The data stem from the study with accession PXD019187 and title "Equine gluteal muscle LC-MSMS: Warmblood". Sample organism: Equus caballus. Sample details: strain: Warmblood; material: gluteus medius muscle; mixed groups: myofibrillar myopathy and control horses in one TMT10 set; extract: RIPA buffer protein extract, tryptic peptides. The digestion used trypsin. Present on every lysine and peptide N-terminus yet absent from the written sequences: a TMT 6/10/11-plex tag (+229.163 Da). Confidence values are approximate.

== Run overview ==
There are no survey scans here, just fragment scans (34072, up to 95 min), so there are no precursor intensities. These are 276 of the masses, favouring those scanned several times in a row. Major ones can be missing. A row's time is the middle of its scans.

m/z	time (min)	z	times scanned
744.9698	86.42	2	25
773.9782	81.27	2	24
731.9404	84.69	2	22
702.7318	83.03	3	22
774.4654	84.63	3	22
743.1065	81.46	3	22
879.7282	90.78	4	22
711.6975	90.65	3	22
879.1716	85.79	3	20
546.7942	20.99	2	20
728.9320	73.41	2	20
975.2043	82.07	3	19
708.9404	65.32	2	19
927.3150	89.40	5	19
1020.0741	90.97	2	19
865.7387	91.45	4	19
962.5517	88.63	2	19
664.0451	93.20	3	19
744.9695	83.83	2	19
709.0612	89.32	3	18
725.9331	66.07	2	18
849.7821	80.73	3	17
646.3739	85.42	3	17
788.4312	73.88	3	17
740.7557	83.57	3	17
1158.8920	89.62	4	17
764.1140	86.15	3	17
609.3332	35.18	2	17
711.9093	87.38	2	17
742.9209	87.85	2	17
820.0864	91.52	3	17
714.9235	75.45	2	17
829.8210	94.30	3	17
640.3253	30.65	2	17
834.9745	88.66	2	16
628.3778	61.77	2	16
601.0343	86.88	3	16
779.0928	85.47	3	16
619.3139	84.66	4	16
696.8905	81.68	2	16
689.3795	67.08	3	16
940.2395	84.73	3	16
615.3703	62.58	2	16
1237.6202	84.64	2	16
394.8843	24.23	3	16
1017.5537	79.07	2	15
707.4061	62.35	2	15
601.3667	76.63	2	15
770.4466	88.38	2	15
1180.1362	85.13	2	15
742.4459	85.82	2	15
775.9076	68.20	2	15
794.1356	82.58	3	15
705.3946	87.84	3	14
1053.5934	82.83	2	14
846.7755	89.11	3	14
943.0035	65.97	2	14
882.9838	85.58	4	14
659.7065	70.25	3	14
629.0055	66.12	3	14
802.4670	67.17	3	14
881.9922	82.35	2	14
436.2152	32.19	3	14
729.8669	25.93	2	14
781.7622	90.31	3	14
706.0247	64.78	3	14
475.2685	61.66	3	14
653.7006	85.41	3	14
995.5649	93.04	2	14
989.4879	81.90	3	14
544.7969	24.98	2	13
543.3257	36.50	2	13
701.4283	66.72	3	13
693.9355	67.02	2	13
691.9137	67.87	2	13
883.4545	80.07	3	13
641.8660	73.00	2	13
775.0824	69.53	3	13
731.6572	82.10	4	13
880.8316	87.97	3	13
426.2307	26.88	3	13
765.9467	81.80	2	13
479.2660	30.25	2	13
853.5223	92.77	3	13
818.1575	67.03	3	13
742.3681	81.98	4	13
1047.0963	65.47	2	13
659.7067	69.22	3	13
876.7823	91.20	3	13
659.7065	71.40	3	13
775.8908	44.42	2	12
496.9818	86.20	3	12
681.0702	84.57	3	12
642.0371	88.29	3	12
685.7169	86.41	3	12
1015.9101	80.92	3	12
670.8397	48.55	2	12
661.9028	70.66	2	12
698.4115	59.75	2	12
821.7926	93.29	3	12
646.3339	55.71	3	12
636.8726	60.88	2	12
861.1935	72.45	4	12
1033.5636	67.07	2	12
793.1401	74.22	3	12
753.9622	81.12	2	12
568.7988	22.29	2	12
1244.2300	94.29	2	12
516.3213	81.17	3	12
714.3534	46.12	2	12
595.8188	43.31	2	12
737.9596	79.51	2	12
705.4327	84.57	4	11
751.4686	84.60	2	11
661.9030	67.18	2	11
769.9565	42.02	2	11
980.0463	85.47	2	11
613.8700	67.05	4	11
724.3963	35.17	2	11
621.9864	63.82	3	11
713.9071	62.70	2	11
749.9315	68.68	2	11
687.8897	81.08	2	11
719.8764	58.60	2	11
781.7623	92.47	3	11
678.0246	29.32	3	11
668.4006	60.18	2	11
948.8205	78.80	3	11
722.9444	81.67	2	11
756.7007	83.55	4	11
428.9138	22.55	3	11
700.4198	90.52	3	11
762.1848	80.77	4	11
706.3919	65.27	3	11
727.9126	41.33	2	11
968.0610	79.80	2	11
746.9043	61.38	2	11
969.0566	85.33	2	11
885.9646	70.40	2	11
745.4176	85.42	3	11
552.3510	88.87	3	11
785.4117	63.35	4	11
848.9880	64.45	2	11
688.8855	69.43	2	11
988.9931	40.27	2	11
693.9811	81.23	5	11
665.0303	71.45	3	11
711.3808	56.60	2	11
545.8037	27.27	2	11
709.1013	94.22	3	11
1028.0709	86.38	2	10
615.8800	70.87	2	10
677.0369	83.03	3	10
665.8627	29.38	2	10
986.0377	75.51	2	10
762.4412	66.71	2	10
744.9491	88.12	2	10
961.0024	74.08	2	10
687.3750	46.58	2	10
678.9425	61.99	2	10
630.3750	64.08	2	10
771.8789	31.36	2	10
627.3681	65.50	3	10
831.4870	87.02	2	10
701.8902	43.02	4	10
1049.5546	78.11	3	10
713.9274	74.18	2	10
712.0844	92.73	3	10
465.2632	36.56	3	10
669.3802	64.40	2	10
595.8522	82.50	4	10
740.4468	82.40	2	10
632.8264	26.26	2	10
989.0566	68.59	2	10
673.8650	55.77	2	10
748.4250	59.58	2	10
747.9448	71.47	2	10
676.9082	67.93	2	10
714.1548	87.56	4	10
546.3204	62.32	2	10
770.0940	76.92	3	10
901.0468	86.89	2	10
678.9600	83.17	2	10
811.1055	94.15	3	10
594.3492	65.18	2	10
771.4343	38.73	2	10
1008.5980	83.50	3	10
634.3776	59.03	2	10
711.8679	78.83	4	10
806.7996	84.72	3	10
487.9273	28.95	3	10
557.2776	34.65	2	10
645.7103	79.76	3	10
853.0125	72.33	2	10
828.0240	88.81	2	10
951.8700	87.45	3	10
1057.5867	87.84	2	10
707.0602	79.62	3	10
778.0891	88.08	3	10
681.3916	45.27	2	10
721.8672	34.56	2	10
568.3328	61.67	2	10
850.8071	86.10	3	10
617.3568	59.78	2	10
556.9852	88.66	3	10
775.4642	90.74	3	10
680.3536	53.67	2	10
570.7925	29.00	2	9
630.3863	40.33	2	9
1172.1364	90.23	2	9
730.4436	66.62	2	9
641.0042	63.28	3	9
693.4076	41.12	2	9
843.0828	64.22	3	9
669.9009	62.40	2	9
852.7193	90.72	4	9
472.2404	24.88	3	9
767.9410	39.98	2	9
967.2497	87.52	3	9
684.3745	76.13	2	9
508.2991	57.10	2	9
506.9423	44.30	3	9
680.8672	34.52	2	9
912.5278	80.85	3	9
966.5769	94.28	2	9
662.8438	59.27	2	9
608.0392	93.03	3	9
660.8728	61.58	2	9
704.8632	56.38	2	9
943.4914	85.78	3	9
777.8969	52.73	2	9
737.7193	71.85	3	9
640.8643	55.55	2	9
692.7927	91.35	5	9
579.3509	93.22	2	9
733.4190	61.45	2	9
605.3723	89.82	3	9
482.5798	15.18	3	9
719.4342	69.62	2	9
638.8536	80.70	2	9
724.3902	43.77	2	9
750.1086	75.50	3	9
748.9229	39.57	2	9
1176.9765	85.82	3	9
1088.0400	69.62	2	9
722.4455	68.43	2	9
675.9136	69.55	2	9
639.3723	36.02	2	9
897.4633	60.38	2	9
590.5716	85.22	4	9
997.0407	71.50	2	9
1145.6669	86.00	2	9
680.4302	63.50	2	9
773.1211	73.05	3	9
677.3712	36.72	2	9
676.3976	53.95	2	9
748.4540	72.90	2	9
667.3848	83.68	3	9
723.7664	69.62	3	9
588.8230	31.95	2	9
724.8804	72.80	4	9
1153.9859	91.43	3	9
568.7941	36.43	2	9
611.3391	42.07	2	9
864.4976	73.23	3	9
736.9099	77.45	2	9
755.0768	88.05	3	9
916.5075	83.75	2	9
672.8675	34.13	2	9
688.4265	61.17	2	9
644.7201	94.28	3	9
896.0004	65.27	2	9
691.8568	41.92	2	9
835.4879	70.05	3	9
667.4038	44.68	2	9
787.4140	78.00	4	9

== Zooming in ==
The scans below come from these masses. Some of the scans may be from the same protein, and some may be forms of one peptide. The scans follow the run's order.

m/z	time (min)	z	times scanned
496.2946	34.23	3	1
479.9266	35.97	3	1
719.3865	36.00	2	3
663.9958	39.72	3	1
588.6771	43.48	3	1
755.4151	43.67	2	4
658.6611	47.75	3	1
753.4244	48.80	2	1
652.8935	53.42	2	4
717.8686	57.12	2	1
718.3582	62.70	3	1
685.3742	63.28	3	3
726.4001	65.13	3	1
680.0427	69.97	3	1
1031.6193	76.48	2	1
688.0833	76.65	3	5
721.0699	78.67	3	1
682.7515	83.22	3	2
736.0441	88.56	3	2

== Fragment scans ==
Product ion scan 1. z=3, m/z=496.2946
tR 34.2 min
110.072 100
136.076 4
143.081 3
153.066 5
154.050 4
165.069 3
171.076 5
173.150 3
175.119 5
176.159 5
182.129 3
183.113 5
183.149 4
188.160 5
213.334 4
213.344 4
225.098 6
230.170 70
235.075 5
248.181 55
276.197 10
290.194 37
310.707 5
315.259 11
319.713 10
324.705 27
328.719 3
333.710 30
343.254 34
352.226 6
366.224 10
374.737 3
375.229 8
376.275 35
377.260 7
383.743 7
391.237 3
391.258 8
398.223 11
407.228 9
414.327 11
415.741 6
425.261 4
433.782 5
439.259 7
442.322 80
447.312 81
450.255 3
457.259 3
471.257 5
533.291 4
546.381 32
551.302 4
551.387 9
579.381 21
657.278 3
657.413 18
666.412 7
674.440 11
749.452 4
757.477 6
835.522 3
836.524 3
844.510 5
First choice: LVHSM[Oxidation]QVAK
Confidence in the match: 99%
Protein: Nebulin (NEB, F6U1P4)
Assignments: 110.072 imm H, 225.098 internal-HS, 230.170 intact tag, 235.075 internal-SM[Oxidation], 290.194 b3(2+), 315.259 a1, 324.705 b4-18(2+), 333.710 b4(2+), 343.254 b1, 376.275 y1, 398.223 b5-18(2+), 407.228 b5(2+), 414.327 a2, 442.322 b2, 447.312 y2, 471.257 b6(2+), 546.381 y3, 551.387 a3, 579.381 b3, 657.413 y4-17, 666.412 b4, 674.440 y4, 749.452 b5-64, 757.477 y5-64, 844.510 y6-64

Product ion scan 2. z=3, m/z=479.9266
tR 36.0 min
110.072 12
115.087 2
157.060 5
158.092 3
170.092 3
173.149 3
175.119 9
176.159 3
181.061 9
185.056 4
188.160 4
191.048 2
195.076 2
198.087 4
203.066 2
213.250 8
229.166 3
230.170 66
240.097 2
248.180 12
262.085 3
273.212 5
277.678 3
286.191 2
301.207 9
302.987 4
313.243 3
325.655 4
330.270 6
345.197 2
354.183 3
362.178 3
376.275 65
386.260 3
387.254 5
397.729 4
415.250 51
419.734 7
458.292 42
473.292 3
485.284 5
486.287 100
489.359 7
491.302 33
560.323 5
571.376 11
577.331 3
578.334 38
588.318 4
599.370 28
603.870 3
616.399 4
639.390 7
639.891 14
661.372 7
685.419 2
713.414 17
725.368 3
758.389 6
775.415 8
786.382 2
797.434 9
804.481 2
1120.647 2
First choice: ANAINM[Oxidation]SDK
Confidence in the match: 99%
Protein: Nebulin (NEB, F6U1P4)
Assignments: 185.056 internal-SD-18, 203.066 internal-SD, 230.170 intact tag, 262.085 internal-NM[Oxidation], 273.212 a1, 301.207 b1, 354.183 y4-18(2+), 376.275 y1, 387.254 a2, 415.250 b2, 458.292 a3, 473.292 y2-18, 486.287 b3, 491.302 y2, 560.323 y3-18, 571.376 a4, 578.334 y3, 599.370 b4, 661.372 y4-64, 685.419 a5, 713.414 b5, 725.368 y4, 775.415 y5-64

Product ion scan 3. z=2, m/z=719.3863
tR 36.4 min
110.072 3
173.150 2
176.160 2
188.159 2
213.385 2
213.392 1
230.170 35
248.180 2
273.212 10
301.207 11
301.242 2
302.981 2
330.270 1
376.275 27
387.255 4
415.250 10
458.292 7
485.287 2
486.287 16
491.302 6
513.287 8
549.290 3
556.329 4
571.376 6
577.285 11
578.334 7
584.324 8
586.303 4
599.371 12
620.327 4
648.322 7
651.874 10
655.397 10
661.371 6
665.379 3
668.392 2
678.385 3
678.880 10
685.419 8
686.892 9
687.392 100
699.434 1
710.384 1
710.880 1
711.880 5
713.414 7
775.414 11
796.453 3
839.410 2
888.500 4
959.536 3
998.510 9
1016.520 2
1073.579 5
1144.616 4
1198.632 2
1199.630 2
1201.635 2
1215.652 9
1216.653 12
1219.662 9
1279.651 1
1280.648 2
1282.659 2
The same neutral mass as scan 2, in a different charge state and at about the same time. Recurring here: scan 2's b1, b2, b3, b4, b5, y1, y2 and y3.
First choice: ANAINM[Oxidation]SDK
Confidence in the match: 99%
Protein: Nebulin (NEB, F6U1P4)
Assignments: 230.170 intact tag, 273.212 a1, 301.207 b1, 376.275 y1, 387.255 a2, 415.250 b2, 458.292 a3, 486.287 b3, 491.302 y2, 571.376 a4, 578.334 y3, 599.371 b4, 661.371 y4-64, 685.419 a5, 687.392 prec-64(2+), 710.384 prec-18(2+), 710.880 prec-17(2+), 713.414 b5, 775.414 y5-64, 796.453 b6-64, 839.410 y5, 888.500 y6-64, 959.536 y7-64, 998.510 b8-64, 1073.579 y8-64

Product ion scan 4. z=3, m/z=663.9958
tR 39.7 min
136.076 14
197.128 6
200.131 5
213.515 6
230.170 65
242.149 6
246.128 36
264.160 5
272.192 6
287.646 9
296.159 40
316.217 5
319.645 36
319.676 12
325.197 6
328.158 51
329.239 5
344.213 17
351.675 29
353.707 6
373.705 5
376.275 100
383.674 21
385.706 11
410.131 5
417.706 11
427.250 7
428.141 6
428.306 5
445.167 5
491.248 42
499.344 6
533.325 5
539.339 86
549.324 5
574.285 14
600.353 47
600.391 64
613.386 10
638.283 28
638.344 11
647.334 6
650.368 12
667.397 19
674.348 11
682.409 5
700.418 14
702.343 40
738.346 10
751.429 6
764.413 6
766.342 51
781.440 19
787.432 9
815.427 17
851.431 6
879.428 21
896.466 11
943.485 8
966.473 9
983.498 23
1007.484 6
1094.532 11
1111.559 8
First choice: NM[Oxidation]M[Oxidation]QIQSDNQYK
Confidence in the match: 99%
Protein: Nebulin (NEB, F6U1P4)
Assignments: 136.076 imm Y, 230.170 intact tag, 242.149 internal-QI, 316.217 a1, 344.213 b1, 376.275 y1, 427.250 b2-64, 445.167 internal-QSDN, 491.248 b2, 539.339 y2, 574.285 b3-64, 638.283 b3, 650.368 y3-17, 667.397 y3, 702.343 b4-64, 738.346 a4, 764.413 y4-17, 766.342 b4, 781.440 y4, 815.427 b5-64, 851.431 a5, 879.428 b5, 896.466 y5, 943.485 b6-64, 966.473 y6-17, 983.498 y6, 1007.484 b6, 1111.559 y7

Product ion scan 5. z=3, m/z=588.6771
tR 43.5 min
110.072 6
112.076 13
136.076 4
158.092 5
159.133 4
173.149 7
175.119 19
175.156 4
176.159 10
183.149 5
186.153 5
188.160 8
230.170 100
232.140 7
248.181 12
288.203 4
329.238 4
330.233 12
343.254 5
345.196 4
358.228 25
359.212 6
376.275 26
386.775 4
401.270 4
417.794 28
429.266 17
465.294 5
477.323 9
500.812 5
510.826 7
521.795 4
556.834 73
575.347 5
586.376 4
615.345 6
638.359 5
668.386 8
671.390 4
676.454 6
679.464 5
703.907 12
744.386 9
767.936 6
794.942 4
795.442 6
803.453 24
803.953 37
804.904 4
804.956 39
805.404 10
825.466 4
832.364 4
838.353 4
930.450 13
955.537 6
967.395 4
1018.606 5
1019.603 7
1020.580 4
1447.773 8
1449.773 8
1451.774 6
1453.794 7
First choice: QAWEADKTK
Confidence in the match: 99%
Protein: Nebulin (NEB, F6U1P4)
Assignments: 230.170 intact tag, 330.233 a1, 358.228 b1, 376.275 y1, 401.270 a2, 417.794 y3(2+), 429.266 b2, 477.323 y2, 510.826 y5(2+), 575.347 y6(2+), 615.345 b3, 668.386 y7(2+), 703.907 y8(2+), 744.386 b4, 930.450 b6

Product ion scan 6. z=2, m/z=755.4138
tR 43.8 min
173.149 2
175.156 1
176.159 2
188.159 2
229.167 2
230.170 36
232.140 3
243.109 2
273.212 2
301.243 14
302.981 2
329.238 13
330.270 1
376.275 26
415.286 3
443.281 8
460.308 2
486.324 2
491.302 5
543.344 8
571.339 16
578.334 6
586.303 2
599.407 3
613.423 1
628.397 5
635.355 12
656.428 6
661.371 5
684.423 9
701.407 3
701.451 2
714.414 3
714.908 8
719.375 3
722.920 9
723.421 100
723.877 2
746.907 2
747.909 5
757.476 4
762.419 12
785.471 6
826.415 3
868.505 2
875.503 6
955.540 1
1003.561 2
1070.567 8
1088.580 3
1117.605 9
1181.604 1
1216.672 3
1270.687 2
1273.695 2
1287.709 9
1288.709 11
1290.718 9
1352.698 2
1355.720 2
First choice: VNQITM[Oxidation]SDK
Confidence in the match: 99%
Protein: Nebulin (NEB, F6U1P4)
Assignments: 230.170 intact tag, 301.243 a1, 329.238 b1, 376.275 y1, 415.286 a2, 443.281 b2, 491.302 y2, 543.344 a3, 571.339 b3, 578.334 y3, 656.428 a4, 661.371 y4-64, 684.423 b4, 723.421 prec-64(2+), 746.907 prec-17(2+), 757.476 a5, 762.419 y5-64, 785.471 b5, 826.415 y5, 868.505 b6-64, 875.503 y6-64, 955.540 b7-64, 1003.561 y7-64, 1070.567 b8-64, 1117.605 y8-64, 1181.604 y8

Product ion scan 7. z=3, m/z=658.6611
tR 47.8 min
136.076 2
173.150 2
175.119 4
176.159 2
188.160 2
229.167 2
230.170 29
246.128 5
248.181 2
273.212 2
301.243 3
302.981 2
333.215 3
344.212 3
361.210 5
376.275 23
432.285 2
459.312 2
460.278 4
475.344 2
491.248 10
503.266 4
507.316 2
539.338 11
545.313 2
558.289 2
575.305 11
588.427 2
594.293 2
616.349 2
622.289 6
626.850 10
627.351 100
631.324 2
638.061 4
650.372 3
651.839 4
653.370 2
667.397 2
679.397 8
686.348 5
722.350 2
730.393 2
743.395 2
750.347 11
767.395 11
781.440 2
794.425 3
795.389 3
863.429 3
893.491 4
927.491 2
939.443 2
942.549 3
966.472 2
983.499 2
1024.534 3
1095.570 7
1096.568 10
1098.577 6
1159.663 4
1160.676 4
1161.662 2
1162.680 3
Compared with scan 4, the neutral mass is about 16.00 Da lighter. Shared peaks include scan 4's b1, b2, y1, y2, y3, y4 and y6. Moved by the same mass: that scan's b3 to 622.289, b4 to 750.347, b5 to 863.429.
First choice: NM[Oxidation]MQIQSDNQYK
Confidence in the match: 98%
Protein: Nebulin (NEB, F6U1P4)
Assignments: 136.076 imm Y, 230.170 intact tag, 344.212 b1, 376.275 y1, 491.248 b2, 539.338 y2, 558.289 b3-64, 594.293 a3, 622.289 b3, 650.372 y3-17, 667.397 y3, 686.348 b4-64, 722.350 a4, 750.347 b4, 781.440 y4, 863.429 b5, 927.491 b6-64, 966.472 y6-17, 983.499 y6

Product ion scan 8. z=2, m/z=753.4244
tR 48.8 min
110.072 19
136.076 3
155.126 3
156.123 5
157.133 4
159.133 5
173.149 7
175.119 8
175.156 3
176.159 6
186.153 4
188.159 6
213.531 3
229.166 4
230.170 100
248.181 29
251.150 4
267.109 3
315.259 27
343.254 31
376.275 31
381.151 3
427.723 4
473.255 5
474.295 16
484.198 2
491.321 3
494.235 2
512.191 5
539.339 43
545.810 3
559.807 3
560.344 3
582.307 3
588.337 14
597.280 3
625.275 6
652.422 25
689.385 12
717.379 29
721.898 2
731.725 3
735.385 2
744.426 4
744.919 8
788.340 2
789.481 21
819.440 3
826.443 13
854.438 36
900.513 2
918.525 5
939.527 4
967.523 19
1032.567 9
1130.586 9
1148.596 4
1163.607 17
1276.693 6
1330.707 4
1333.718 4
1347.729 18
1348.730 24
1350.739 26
First choice: IMNEHLYK
Confidence in the match: 99%
Protein: Nebulin (NEB, F6U1P4)
Assignments: 110.072 imm H, 136.076 imm Y, 230.170 intact tag, 251.150 internal-HL, 267.109 internal-EH, 315.259 a1, 343.254 b1, 376.275 y1, 381.151 internal-NEH, 427.723 b5(2+), 474.295 b2, 494.235 internal-NEHL, 512.191 internal-MNEH, 539.339 y2, 560.344 a3, 582.307 y7(2+), 588.337 b3, 652.422 y3, 689.385 a4, 717.379 b4, 744.426 prec-18(2+), 744.919 prec-17(2+), 789.481 y4, 826.443 a5, 854.438 b5, 900.513 y5-18, 918.525 y5, 939.527 a6, 967.523 b6, 1032.567 y6, 1130.586 b7, 1163.607 y7

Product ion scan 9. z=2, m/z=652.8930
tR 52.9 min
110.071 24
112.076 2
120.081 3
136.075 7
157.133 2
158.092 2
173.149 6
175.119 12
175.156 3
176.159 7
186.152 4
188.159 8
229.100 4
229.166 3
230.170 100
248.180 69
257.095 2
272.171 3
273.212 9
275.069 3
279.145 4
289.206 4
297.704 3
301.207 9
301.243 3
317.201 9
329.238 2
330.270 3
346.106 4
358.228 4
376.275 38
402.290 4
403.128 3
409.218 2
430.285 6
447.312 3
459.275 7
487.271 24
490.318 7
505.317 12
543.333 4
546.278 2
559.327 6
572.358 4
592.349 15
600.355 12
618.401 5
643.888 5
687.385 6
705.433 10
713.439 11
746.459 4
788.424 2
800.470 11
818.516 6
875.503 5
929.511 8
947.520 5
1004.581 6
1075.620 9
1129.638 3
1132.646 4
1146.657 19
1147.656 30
First choice: AGEILSEK
Confidence in the match: 70%
Could also be: AGELISEK, probability 30%
I/L variants: identical fragment masses.
Protein: Nebulin (NEB, F6U1P4)
Assignments, assuming the first: 230.170 intact tag, 273.212 a1, 301.207 b1, 358.228 b2, 376.275 y1, 459.275 a3, 487.271 b3, 505.317 y2, 572.358 a4, 592.349 y3, 600.355 b4, 643.888 prec-18(2+), 705.433 y4, 713.439 b5, 800.470 b6, 818.516 y5, 929.511 b7, 1004.581 y7

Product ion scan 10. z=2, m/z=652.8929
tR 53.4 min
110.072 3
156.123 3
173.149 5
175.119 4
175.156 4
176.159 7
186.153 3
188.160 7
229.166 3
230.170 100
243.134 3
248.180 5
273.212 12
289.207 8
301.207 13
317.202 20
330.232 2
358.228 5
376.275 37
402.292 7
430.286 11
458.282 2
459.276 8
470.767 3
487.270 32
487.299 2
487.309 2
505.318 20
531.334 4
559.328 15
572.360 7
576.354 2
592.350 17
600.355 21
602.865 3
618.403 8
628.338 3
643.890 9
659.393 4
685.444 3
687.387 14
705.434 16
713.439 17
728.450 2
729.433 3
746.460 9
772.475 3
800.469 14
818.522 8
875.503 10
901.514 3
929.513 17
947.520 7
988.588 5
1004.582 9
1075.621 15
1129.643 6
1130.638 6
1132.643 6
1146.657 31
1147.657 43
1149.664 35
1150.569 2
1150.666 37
First choice: AGEILSEK
Confidence in the match: 70%
Could also be: AGELISEK, probability 30%
I/L variants: identical fragment masses.
Protein: Nebulin (NEB, F6U1P4)
Assignments, assuming the first: 230.170 intact tag, 273.212 a1, 301.207 b1, 330.232 a2, 358.228 b2, 376.275 y1, 459.276 a3, 487.270 b3, 487.309 y2-18, 505.318 y2, 572.360 a4, 592.350 y3, 600.355 b4, 643.890 prec-18(2+), 685.444 a5, 705.434 y4, 713.439 b5, 772.475 a6, 800.469 b6, 818.522 y5, 901.514 a7, 929.513 b7, 1004.582 y7

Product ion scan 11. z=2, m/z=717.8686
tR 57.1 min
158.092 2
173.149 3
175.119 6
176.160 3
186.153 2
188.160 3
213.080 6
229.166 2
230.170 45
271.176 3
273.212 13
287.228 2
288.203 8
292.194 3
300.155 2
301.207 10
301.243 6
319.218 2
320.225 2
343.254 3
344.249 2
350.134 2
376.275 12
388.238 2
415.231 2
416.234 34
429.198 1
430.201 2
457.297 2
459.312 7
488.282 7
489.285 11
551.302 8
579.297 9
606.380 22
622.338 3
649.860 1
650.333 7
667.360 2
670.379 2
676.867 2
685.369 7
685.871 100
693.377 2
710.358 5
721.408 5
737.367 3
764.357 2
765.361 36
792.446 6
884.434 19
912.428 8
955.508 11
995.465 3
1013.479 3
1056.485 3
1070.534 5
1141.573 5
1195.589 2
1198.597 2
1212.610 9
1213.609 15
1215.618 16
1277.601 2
First choice: ADYADFM[Oxidation]K
Confidence in the match: 99%
Protein: Nebulin (NEB, F6U1P4)
Assignments: 230.170 intact tag, 273.212 a1, 301.207 b1, 350.134 internal-DYA, 376.275 y1, 388.238 a2, 416.234 b2, 459.312 y2-64, 551.302 a3, 579.297 b3, 606.380 y3-64, 622.338 a4, 650.333 b4, 670.379 y3, 685.871 prec-64(2+), 721.408 y4-64, 737.367 a5, 765.361 b5, 792.446 y5-64, 884.434 a6, 912.428 b6, 955.508 y6-64, 995.465 b7-64, 1070.534 y7-64

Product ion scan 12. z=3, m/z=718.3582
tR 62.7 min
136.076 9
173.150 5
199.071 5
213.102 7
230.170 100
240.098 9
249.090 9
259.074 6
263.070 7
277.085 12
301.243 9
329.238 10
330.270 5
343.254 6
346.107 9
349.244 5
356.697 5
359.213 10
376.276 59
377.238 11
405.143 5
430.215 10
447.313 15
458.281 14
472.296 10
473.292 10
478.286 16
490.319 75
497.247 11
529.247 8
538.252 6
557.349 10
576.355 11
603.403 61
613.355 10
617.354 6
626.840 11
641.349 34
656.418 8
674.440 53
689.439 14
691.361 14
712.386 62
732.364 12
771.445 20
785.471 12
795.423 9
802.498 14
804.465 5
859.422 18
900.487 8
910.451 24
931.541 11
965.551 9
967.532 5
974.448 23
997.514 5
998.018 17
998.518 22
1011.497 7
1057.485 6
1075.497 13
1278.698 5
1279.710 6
First choice: FTYAM[Oxidation]DTM[Oxidation]EQALNK
Confidence in the match: 99%
Protein: Nebulin (NEB, F6U1P4)
Assignments: 136.076 imm Y, 230.170 intact tag, 249.090 internal-TM[Oxidation], 259.074 internal-M[Oxidation]E-18, 263.070 internal-M[Oxidation]D, 277.085 internal-M[Oxidation]E, 349.244 a1, 376.276 y1, 377.238 b1, 405.143 internal-M[Oxidation]EQ, 473.292 y2-17, 478.286 b2, 490.319 y2, 603.403 y3, 613.355 a3, 641.349 b3, 674.440 y4, 712.386 b4, 785.471 y5-17, 795.423 b5-64, 802.498 y5, 859.422 b5, 910.451 b6-64, 931.541 y6, 974.448 b6, 1011.497 b7-64, 1057.485 b7-18, 1075.497 b7
Probably mixed in: VEVVDEERYDIEAK, charge 3, m/z 718.05; its peaks: 447.313 y2, 458.281 b2, 557.349 b3, 576.355 y3, 656.418 b4, 689.439 y4, 771.445 b5, 804.465 y5, 900.487 b6, 967.532 y6

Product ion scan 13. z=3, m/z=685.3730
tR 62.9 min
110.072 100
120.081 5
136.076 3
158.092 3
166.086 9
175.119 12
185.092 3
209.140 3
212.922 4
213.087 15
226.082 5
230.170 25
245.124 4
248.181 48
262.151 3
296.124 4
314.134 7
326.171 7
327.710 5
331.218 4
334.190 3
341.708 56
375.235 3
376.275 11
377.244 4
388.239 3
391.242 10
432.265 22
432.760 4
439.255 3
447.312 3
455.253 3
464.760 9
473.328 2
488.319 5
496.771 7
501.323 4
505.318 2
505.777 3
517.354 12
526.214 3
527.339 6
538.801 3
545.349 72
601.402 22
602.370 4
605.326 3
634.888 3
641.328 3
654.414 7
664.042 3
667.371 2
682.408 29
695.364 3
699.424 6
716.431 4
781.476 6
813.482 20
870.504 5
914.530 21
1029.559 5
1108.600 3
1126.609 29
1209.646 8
First choice: TTIHVM[Oxidation]PDTPDILLSR
Confidence in the match: 99%
Protein: Nebulin (NEB, F6U1P4)
Assignments: 110.072 imm H, 158.092 y1-17, 175.119 y1, 185.092 internal-PD-28, 213.087 internal-PD, 230.170 intact tag, 245.124 y2-17, 262.151 y2, 296.124 internal-PDT-18, 314.134 internal-PDT, 326.171 internal-PDI, 331.218 b1, 341.708 b4(2+), 375.235 y3, 391.242 b5(2+), 432.265 b2, 439.255 internal-PDIL, 464.760 b6(2+), 488.319 y4, 517.354 a3, 526.214 internal-PDTPD, 527.339 b3-18, 545.349 b3, 601.402 y5, 654.414 a4, 664.042 prec-64(3+), 682.408 b4, 716.431 y6, 781.476 b5, 813.482 y7, 914.530 y8, 1029.559 y9, 1108.600 y10-18, 1126.609 y10, 1209.646 y11-64

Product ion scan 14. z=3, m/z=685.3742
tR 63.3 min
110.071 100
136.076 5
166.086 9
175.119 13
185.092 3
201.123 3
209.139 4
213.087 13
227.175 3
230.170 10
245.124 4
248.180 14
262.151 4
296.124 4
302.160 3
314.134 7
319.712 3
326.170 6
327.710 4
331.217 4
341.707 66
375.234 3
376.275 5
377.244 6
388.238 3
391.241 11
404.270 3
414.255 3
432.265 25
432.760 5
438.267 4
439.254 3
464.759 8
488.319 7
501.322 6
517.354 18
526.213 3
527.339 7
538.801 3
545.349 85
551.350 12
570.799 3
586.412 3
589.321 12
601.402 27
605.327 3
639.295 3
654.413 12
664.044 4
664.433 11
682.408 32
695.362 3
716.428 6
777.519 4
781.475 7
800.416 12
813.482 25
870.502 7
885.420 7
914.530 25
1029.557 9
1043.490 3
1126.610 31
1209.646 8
Same precursor as scan 13 and at about the same time. The peaks in common include scan 13's y3, y4, y5, y6, y7, y8, y9 and y10.
First choice: TTIHVM[Oxidation]PDTPDILLSR
Confidence in the match: 99%
Protein: Nebulin (NEB, F6U1P4)
Assignments: 110.071 imm H, 175.119 y1, 185.092 internal-PD-28, 201.123 internal-LS, 213.087 internal-PD, 227.175 internal-IL, 230.170 intact tag, 245.124 y2-17, 262.151 y2, 296.124 internal-PDT-18, 314.134 internal-PDT, 326.170 internal-PDI, 331.217 b1, 341.707 b4(2+), 375.234 y3, 391.241 b5(2+), 404.270 a2, 414.255 b2-18, 432.265 b2, 439.254 internal-PDIL, 464.759 b6(2+), 488.319 y4, 517.354 a3, 526.213 internal-PDTPD, 527.339 b3-18, 545.349 b3, 570.799 b8(2+), 601.402 y5, 639.295 internal-PDTPDI, 654.413 a4, 664.044 prec-64(3+), 682.408 b4, 716.428 y6, 781.475 b5, 813.482 y7, 914.530 y8, 1029.557 y9, 1126.610 y10, 1209.646 y11-64

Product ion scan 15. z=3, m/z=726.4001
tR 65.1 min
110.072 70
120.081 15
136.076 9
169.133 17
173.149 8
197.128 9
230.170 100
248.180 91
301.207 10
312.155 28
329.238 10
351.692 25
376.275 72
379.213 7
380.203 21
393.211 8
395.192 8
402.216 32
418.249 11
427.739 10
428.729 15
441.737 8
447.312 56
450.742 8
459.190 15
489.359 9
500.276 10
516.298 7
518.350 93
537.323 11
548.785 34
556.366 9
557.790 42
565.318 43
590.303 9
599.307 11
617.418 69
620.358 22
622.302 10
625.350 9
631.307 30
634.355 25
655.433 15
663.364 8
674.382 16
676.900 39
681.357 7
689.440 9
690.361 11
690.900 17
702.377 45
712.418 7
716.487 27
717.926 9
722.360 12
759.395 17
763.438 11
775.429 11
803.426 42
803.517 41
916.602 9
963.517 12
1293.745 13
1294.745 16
First choice: TSFHTPVDM[Oxidation]LSVVAAK
Confidence in the match: 99%
Protein: Nebulin (NEB, F6U1P4)
Assignments: 110.072 imm H, 120.081 imm F, 169.133 internal-PV-28, 197.128 internal-PV, 230.170 intact tag, 312.155 internal-PVD, 351.692 b4(2+), 376.275 y1, 393.211 b5-18(2+), 402.216 b5(2+), 418.249 b2, 441.737 b6-18(2+), 447.312 y2, 450.742 b6(2+), 459.190 internal-PVDM[Oxidation], 500.276 b7(2+), 518.350 y3, 537.323 a3, 548.785 b8-18(2+), 557.790 b8(2+), 565.318 b3, 617.418 y4, 622.302 b9-18(2+), 631.307 b9(2+), 674.382 a4, 702.377 b4, 716.487 y5, 722.360 b11-18(2+), 775.429 a5, 803.426 b5, 803.517 y6, 916.602 y7

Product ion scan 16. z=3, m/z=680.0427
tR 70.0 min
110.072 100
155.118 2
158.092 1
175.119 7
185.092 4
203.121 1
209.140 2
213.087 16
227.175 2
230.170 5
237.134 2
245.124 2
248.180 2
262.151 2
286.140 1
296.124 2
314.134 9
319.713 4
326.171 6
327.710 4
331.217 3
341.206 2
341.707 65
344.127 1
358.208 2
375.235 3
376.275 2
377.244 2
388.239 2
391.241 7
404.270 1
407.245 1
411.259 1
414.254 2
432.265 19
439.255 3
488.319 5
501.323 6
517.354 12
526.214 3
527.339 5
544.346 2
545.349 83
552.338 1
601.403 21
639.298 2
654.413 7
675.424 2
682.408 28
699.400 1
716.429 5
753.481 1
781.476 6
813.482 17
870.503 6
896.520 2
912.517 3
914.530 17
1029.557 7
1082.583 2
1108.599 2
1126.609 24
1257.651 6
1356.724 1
Compared with scan 13, the neutral mass is about 15.99 Da lighter. Shared peaks include scan 13's y3, y4, y5, y6, y7, y8, y9 and y10.
First choice: TTIHVMPDTPDILLSR
Confidence in the match: 99%
Protein: Nebulin (NEB, F6U1P4)
Assignments: 110.072 imm H, 158.092 y1-17, 175.119 y1, 185.092 internal-PD-28, 209.140 internal-HV-28, 213.087 internal-PD, 227.175 internal-IL, 230.170 intact tag, 237.134 internal-HV, 245.124 y2-17, 262.151 y2, 296.124 internal-PDT-18, 314.134 internal-PDT, 326.171 internal-PDI, 331.217 b1, 341.707 b4(2+), 344.127 internal-MPD, 358.208 y3-17, 375.235 y3, 391.241 b5(2+), 404.270 a2, 407.245 y7(2+), 414.254 b2-18, 432.265 b2, 439.255 internal-PDIL, 488.319 y4, 517.354 a3, 526.214 internal-PDTPD, 527.339 b3-18, 545.349 b3, 552.338 internal-PDILL, 601.403 y5, 639.298 internal-PDTPDI, 654.413 a4, 682.408 b4, 699.400 y6-17, 716.429 y6, 753.481 a5, 781.476 b5, 813.482 y7, 896.520 y8-18, 912.517 b6, 914.530 y8, 1029.557 y9, 1108.599 y10-18, 1126.609 y10, 1257.651 y11, 1356.724 y12

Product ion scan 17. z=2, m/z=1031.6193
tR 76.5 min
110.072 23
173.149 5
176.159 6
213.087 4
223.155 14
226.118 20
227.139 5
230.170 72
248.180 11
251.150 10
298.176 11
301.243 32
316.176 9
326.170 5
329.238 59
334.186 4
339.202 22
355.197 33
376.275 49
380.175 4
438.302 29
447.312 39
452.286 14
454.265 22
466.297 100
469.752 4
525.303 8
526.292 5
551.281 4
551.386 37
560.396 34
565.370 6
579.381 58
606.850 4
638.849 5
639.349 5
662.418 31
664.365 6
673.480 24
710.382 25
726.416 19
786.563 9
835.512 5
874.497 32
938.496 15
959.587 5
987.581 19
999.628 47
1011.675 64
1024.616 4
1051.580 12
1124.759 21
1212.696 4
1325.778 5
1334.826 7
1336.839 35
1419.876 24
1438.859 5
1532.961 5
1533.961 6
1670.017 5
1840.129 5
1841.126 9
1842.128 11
First choice: VHIM[Oxidation]PDIPQIILAK
Confidence in the match: 99%
Protein: Nebulin (NEB, F6U1P4)
Assignments: 110.072 imm H, 213.087 internal-PD, 223.155 internal-HI-28, 226.118 internal-PQ, 230.170 intact tag, 251.150 internal-HI, 301.243 a1, 326.170 internal-PDI, 329.238 b1, 339.202 internal-IPQ, 376.275 y1, 438.302 a2, 447.312 y2, 452.286 internal-IPQI, 466.297 b2, 526.292 b7(2+), 551.281 internal-PDIPQ, 551.386 a3, 560.396 y3, 565.370 internal-PQIIL, 579.381 b3, 638.849 b9(2+), 639.349 b9(2+)+i, 662.418 b4-64, 664.365 internal-PDIPQI, 673.480 y4, 726.416 b4, 786.563 y5, 874.497 b6-64, 938.496 b6, 987.581 b7-64, 999.628 prec-64(2+), 1011.675 y7, 1051.580 b7, 1124.759 y8, 1212.696 b9-64, 1325.778 b10-64, 1336.839 y10, 1419.876 y11-64, 1438.859 b11-64, 1532.961 y12-64, 1533.961 y12-64+i, 1670.017 y13-64

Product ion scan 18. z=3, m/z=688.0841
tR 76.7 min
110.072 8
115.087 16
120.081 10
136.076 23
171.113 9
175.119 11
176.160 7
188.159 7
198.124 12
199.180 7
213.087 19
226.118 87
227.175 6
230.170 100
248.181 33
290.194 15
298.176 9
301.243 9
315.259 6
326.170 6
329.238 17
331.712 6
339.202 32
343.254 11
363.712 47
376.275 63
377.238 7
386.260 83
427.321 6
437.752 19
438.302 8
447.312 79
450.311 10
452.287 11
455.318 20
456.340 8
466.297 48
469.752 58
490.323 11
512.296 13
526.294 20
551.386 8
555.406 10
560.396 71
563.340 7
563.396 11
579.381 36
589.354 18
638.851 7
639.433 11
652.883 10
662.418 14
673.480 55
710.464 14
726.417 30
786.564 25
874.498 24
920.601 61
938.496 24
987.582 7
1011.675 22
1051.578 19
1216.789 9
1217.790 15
The same neutral mass as scan 17, at another charge and at about the same time. Shared peaks include scan 17's b7(2+), b9(2+), y1, y2, y3, y4, y5 and y7.
First choice: VHIM[Oxidation]PDIPQIILAK
Confidence in the match: 99%
Protein: Nebulin (NEB, F6U1P4)
Assignments: 110.072 imm H, 198.124 internal-PQ-28, 199.180 internal-II-28, 213.087 internal-PD, 226.118 internal-PQ, 227.175 internal-II, 230.170 intact tag, 290.194 b3(2+), 301.243 a1, 326.170 internal-PDI, 329.238 b1, 339.202 internal-IPQ, 363.712 b4(2+), 376.275 y1, 438.302 a2, 447.312 y2, 452.287 internal-IPQI, 466.297 b2, 469.752 b6(2+), 526.294 b7(2+), 551.386 a3, 560.396 y3, 579.381 b3, 638.851 b9(2+), 662.418 b4-64, 673.480 y4, 726.417 b4, 786.564 y5, 874.498 b6-64, 938.496 b6, 987.582 b7-64, 1011.675 y7, 1051.578 b7

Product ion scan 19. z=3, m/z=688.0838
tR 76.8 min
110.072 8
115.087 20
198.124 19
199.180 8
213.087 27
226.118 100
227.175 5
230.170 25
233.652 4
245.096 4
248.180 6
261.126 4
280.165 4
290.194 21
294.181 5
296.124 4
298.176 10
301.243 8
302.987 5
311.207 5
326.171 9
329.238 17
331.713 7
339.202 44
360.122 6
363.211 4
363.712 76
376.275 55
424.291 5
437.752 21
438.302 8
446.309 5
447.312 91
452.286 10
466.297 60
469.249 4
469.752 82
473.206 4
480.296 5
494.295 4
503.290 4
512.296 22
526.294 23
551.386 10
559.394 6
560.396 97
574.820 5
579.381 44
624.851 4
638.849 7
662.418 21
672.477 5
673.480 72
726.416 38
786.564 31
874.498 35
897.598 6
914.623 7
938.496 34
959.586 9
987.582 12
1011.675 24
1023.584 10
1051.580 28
Same precursor as scan 18 and at about the same time. Recurring here: that scan's b7(2+), b9(2+), y1, y2, y3, y4, y5 and y7.
First choice: VHIM[Oxidation]PDIPQIILAK
Confidence in the match: 99%
Protein: Nebulin (NEB, F6U1P4)
Assignments: 110.072 imm H, 198.124 internal-PQ-28, 199.180 internal-II-28, 213.087 internal-PD, 226.118 internal-PQ, 227.175 internal-II, 230.170 intact tag, 233.652 b2(2+), 245.096 internal-M[Oxidation]P, 261.126 internal-IM[Oxidation], 290.194 b3(2+), 301.243 a1, 326.171 internal-PDI, 329.238 b1, 339.202 internal-IPQ, 360.122 internal-M[Oxidation]PD, 363.712 b4(2+), 376.275 y1, 438.302 a2, 447.312 y2, 452.286 internal-IPQI, 466.297 b2, 469.752 b6(2+), 473.206 internal-IM[Oxidation]PD, 526.294 b7(2+), 551.386 a3, 560.396 y3, 574.820 b8(2+), 579.381 b3, 638.849 b9(2+), 662.418 b4-64, 673.480 y4, 726.416 b4, 786.564 y5, 874.498 b6-64, 897.598 y6-17, 914.623 y6, 938.496 b6, 987.582 b7-64, 1011.675 y7, 1023.584 a7, 1051.580 b7

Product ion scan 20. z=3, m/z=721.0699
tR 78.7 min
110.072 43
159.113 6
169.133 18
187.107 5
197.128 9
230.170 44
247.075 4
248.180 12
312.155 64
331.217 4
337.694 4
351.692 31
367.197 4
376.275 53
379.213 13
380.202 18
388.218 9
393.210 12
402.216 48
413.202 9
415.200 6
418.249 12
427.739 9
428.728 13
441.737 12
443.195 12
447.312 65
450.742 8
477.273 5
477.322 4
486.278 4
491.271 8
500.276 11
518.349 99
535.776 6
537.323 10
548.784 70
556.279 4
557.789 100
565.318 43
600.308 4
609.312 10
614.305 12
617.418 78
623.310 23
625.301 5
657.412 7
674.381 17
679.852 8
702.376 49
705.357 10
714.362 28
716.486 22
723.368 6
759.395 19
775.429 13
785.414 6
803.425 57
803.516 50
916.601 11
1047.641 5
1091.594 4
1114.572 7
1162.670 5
Compared with scan 15, this peptide measures about 15.99 Da lighter. Shared peaks include that scan's b8(2+), y1, y2, y3, y4, y5, y6 and y7. Shifted by that mass, divided by the ion's charge: that scan's b9(2+) to 623.310.
First choice: TSFHTPVDMLSVVAAK
Confidence in the match: 99%
Protein: Nebulin (NEB, F6U1P4)
Assignments: 110.072 imm H, 159.113 internal-SV-28, 169.133 internal-PV-28, 187.107 internal-SV, 197.128 internal-PV, 230.170 intact tag, 247.075 internal-DM, 312.155 internal-PVD, 331.217 b1, 351.692 b4(2+), 376.275 y1, 393.210 b5-18(2+), 402.216 b5(2+), 413.202 internal-TPVD, 418.249 b2, 441.737 b6-18(2+), 443.195 internal-PVDM, 447.312 y2, 450.742 b6(2+), 491.271 b7-18(2+), 500.276 b7(2+), 518.349 y3, 537.323 a3, 548.784 b8-18(2+), 556.279 internal-PVDML, 557.789 b8(2+), 565.318 b3, 614.305 b9-18(2+), 617.418 y4, 623.310 b9(2+), 674.381 a4, 679.852 b10(2+), 702.376 b4, 714.362 b11-18(2+), 716.486 y5, 723.368 b11(2+), 775.429 a5, 785.414 b5-18, 803.425 b5, 803.516 y6, 916.601 y7, 1047.641 y8, 1114.572 b8, 1162.670 y9

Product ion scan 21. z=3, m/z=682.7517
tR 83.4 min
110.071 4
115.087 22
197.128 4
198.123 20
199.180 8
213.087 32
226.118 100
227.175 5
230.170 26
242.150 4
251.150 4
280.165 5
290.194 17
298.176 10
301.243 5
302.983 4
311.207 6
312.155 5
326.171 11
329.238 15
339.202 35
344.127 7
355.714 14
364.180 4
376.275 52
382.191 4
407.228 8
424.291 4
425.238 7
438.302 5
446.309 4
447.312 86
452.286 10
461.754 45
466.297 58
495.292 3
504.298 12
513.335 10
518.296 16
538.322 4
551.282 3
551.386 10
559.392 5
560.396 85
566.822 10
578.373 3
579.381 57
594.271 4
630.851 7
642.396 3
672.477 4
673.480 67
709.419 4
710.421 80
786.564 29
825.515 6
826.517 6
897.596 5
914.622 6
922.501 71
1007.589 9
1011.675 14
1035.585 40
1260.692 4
Against scan 17, the neutral mass is about 15.99 Da lighter. Recurring here: scan 17's b2, b3, y1, y2, y3, y4, y5 and y7. Moved by the same mass, divided by the ion's charge: scan 17's b4 to 710.421, b6 to 922.501, b7 to 1035.585, b7(2+) to 518.296, b9(2+) to 630.851.
First choice: VHIMPDIPQIILAK
Confidence in the match: 99%
Protein: Nebulin (NEB, F6U1P4)
Assignments: 110.071 imm H, 198.123 internal-PQ-28, 199.180 internal-II-28, 213.087 internal-PD, 226.118 internal-PQ, 227.175 internal-II, 230.170 intact tag, 242.150 internal-QI, 251.150 internal-HI, 290.194 b3(2+), 301.243 a1, 326.171 internal-PDI, 329.238 b1, 339.202 internal-IPQ, 344.127 internal-MPD, 355.714 b4(2+), 376.275 y1, 382.191 internal-HIM, 438.302 a2, 447.312 y2, 452.286 internal-IPQI, 461.754 b6(2+), 466.297 b2, 518.296 b7(2+), 551.282 internal-PDIPQ, 551.386 a3, 560.396 y3, 566.822 b8(2+), 579.381 b3, 630.851 b9(2+), 673.480 y4, 710.421 b4, 786.564 y5, 897.596 y6-17, 914.622 y6, 922.501 b6, 1007.589 a7, 1011.675 y7, 1035.585 b7, 1260.692 b9

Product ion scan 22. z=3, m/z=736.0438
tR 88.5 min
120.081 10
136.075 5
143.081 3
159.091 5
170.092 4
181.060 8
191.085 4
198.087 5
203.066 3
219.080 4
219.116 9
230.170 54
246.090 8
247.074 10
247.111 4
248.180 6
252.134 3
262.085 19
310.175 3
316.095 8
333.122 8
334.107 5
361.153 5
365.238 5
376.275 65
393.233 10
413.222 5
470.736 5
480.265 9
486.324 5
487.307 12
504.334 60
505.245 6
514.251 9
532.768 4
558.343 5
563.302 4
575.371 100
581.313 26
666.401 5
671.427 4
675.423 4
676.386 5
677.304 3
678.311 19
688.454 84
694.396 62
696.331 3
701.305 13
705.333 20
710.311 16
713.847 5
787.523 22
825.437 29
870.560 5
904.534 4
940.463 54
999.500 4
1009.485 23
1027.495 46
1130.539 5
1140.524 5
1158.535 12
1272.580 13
First choice: YSTLMDSMNM[Oxidation]VLAQK
Confidence in the match: 99%
Protein: Nebulin (NEB, F6U1P4)
Assignments: 136.075 imm Y, 191.085 internal-SM-28, 203.066 internal-DS, 219.080 internal-SM, 219.116 internal-M[Oxidation]V-28, 230.170 intact tag, 246.090 internal-MN, 247.074 internal-MD, 247.111 internal-M[Oxidation]V, 262.085 internal-NM[Oxidation], 316.095 internal-MDS-18, 333.122 internal-SMN, 334.107 internal-MDS, 361.153 internal-NM[Oxidation]V, 365.238 a1, 376.275 y1, 393.233 b1, 480.265 b2, 486.324 y2-18, 487.307 y2-17, 504.334 y2, 558.343 y3-17, 563.302 b3-18, 575.371 y3, 581.313 b3, 666.401 a4, 671.427 y4-17, 676.386 b4-18, 688.454 y4, 694.396 b4, 787.523 y5, 825.437 b5, 870.560 y6-64, 940.463 b6, 999.500 a7, 1009.485 b7-18, 1027.495 b7, 1130.539 a8, 1140.524 b8-18, 1158.535 b8, 1272.580 b9

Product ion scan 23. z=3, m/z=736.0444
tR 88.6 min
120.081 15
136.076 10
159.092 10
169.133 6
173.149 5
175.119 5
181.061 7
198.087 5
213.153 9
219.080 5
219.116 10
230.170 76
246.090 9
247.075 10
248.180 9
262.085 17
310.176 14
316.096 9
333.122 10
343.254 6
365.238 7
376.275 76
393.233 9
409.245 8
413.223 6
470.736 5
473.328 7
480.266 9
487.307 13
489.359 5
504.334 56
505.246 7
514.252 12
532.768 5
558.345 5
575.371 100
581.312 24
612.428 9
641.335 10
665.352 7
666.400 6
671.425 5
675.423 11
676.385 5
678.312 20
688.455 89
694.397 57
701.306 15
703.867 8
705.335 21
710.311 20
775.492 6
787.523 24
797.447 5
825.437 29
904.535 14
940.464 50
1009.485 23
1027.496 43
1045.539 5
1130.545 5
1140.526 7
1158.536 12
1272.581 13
The same precursor as scan 22 and at about the same time. Shared peaks include scan 22's b7, b8, b9, y1, y2, y3, y4 and y5.
First choice: YSTLMDSMNM[Oxidation]VLAQK
Confidence in the match: 99%
Protein: Nebulin (NEB, F6U1P4)
Assignments: 136.076 imm Y, 219.080 internal-SM, 230.170 intact tag, 246.090 internal-MN, 247.075 internal-MD, 262.085 internal-NM[Oxidation], 333.122 internal-SMN, 365.238 a1, 376.275 y1, 393.233 b1, 480.266 b2, 487.307 y2-17, 504.334 y2, 558.345 y3-17, 575.371 y3, 581.312 b3, 666.400 a4, 671.425 y4-17, 676.385 b4-18, 688.455 y4, 694.397 b4, 787.523 y5, 797.447 a5, 825.437 b5, 940.464 b6, 1009.485 b7-18, 1027.496 b7, 1130.545 a8, 1140.526 b8-18, 1158.536 b8, 1272.581 b9

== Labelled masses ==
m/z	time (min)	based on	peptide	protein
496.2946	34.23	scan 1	LVHSM[Oxidation]QVAK	NEB
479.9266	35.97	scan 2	ANAINM[Oxidation]SDK	NEB
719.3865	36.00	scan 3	ANAINM[Oxidation]SDK	NEB
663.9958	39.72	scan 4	NM[Oxidation]M[Oxidation]QIQSDNQYK	NEB
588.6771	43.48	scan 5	QAWEADKTK	NEB
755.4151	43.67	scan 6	VNQITM[Oxidation]SDK	NEB
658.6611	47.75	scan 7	NM[Oxidation]MQIQSDNQYK	NEB
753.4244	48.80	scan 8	IMNEHLYK	NEB
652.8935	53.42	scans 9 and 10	AGEILSEK (I or L uncertain)	NEB
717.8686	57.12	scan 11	ADYADFM[Oxidation]K	NEB
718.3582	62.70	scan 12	FTYAM[Oxidation]DTM[Oxidation]EQALNK	NEB
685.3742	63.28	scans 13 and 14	TTIHVM[Oxidation]PDTPDILLSR	NEB
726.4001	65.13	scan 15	TSFHTPVDM[Oxidation]LSVVAAK	NEB
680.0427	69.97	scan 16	TTIHVMPDTPDILLSR	NEB
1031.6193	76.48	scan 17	VHIM[Oxidation]PDIPQIILAK	NEB
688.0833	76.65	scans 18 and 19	VHIM[Oxidation]PDIPQIILAK	NEB
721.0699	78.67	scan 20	TSFHTPVDMLSVVAAK	NEB
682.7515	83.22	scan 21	VHIMPDIPQIILAK	NEB
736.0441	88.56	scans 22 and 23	YSTLMDSMNM[Oxidation]VLAQK	NEB

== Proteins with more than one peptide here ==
- Scans 1, 2, 3, 4, 5, 6, 7, 8, 9, 10, 11, 12, 13, 14, 15, 16, 17, 18, 19, 20, 21, 22 and 23: 13 peptides of Nebulin (NEB, F6U1P4). These scans cover residues 1703-1710, 1721-1734, 1754-1778, 1863-1878, 1910-1929, 1965-1979, 1983-2022 and 2083-2091 of its 8067 residues.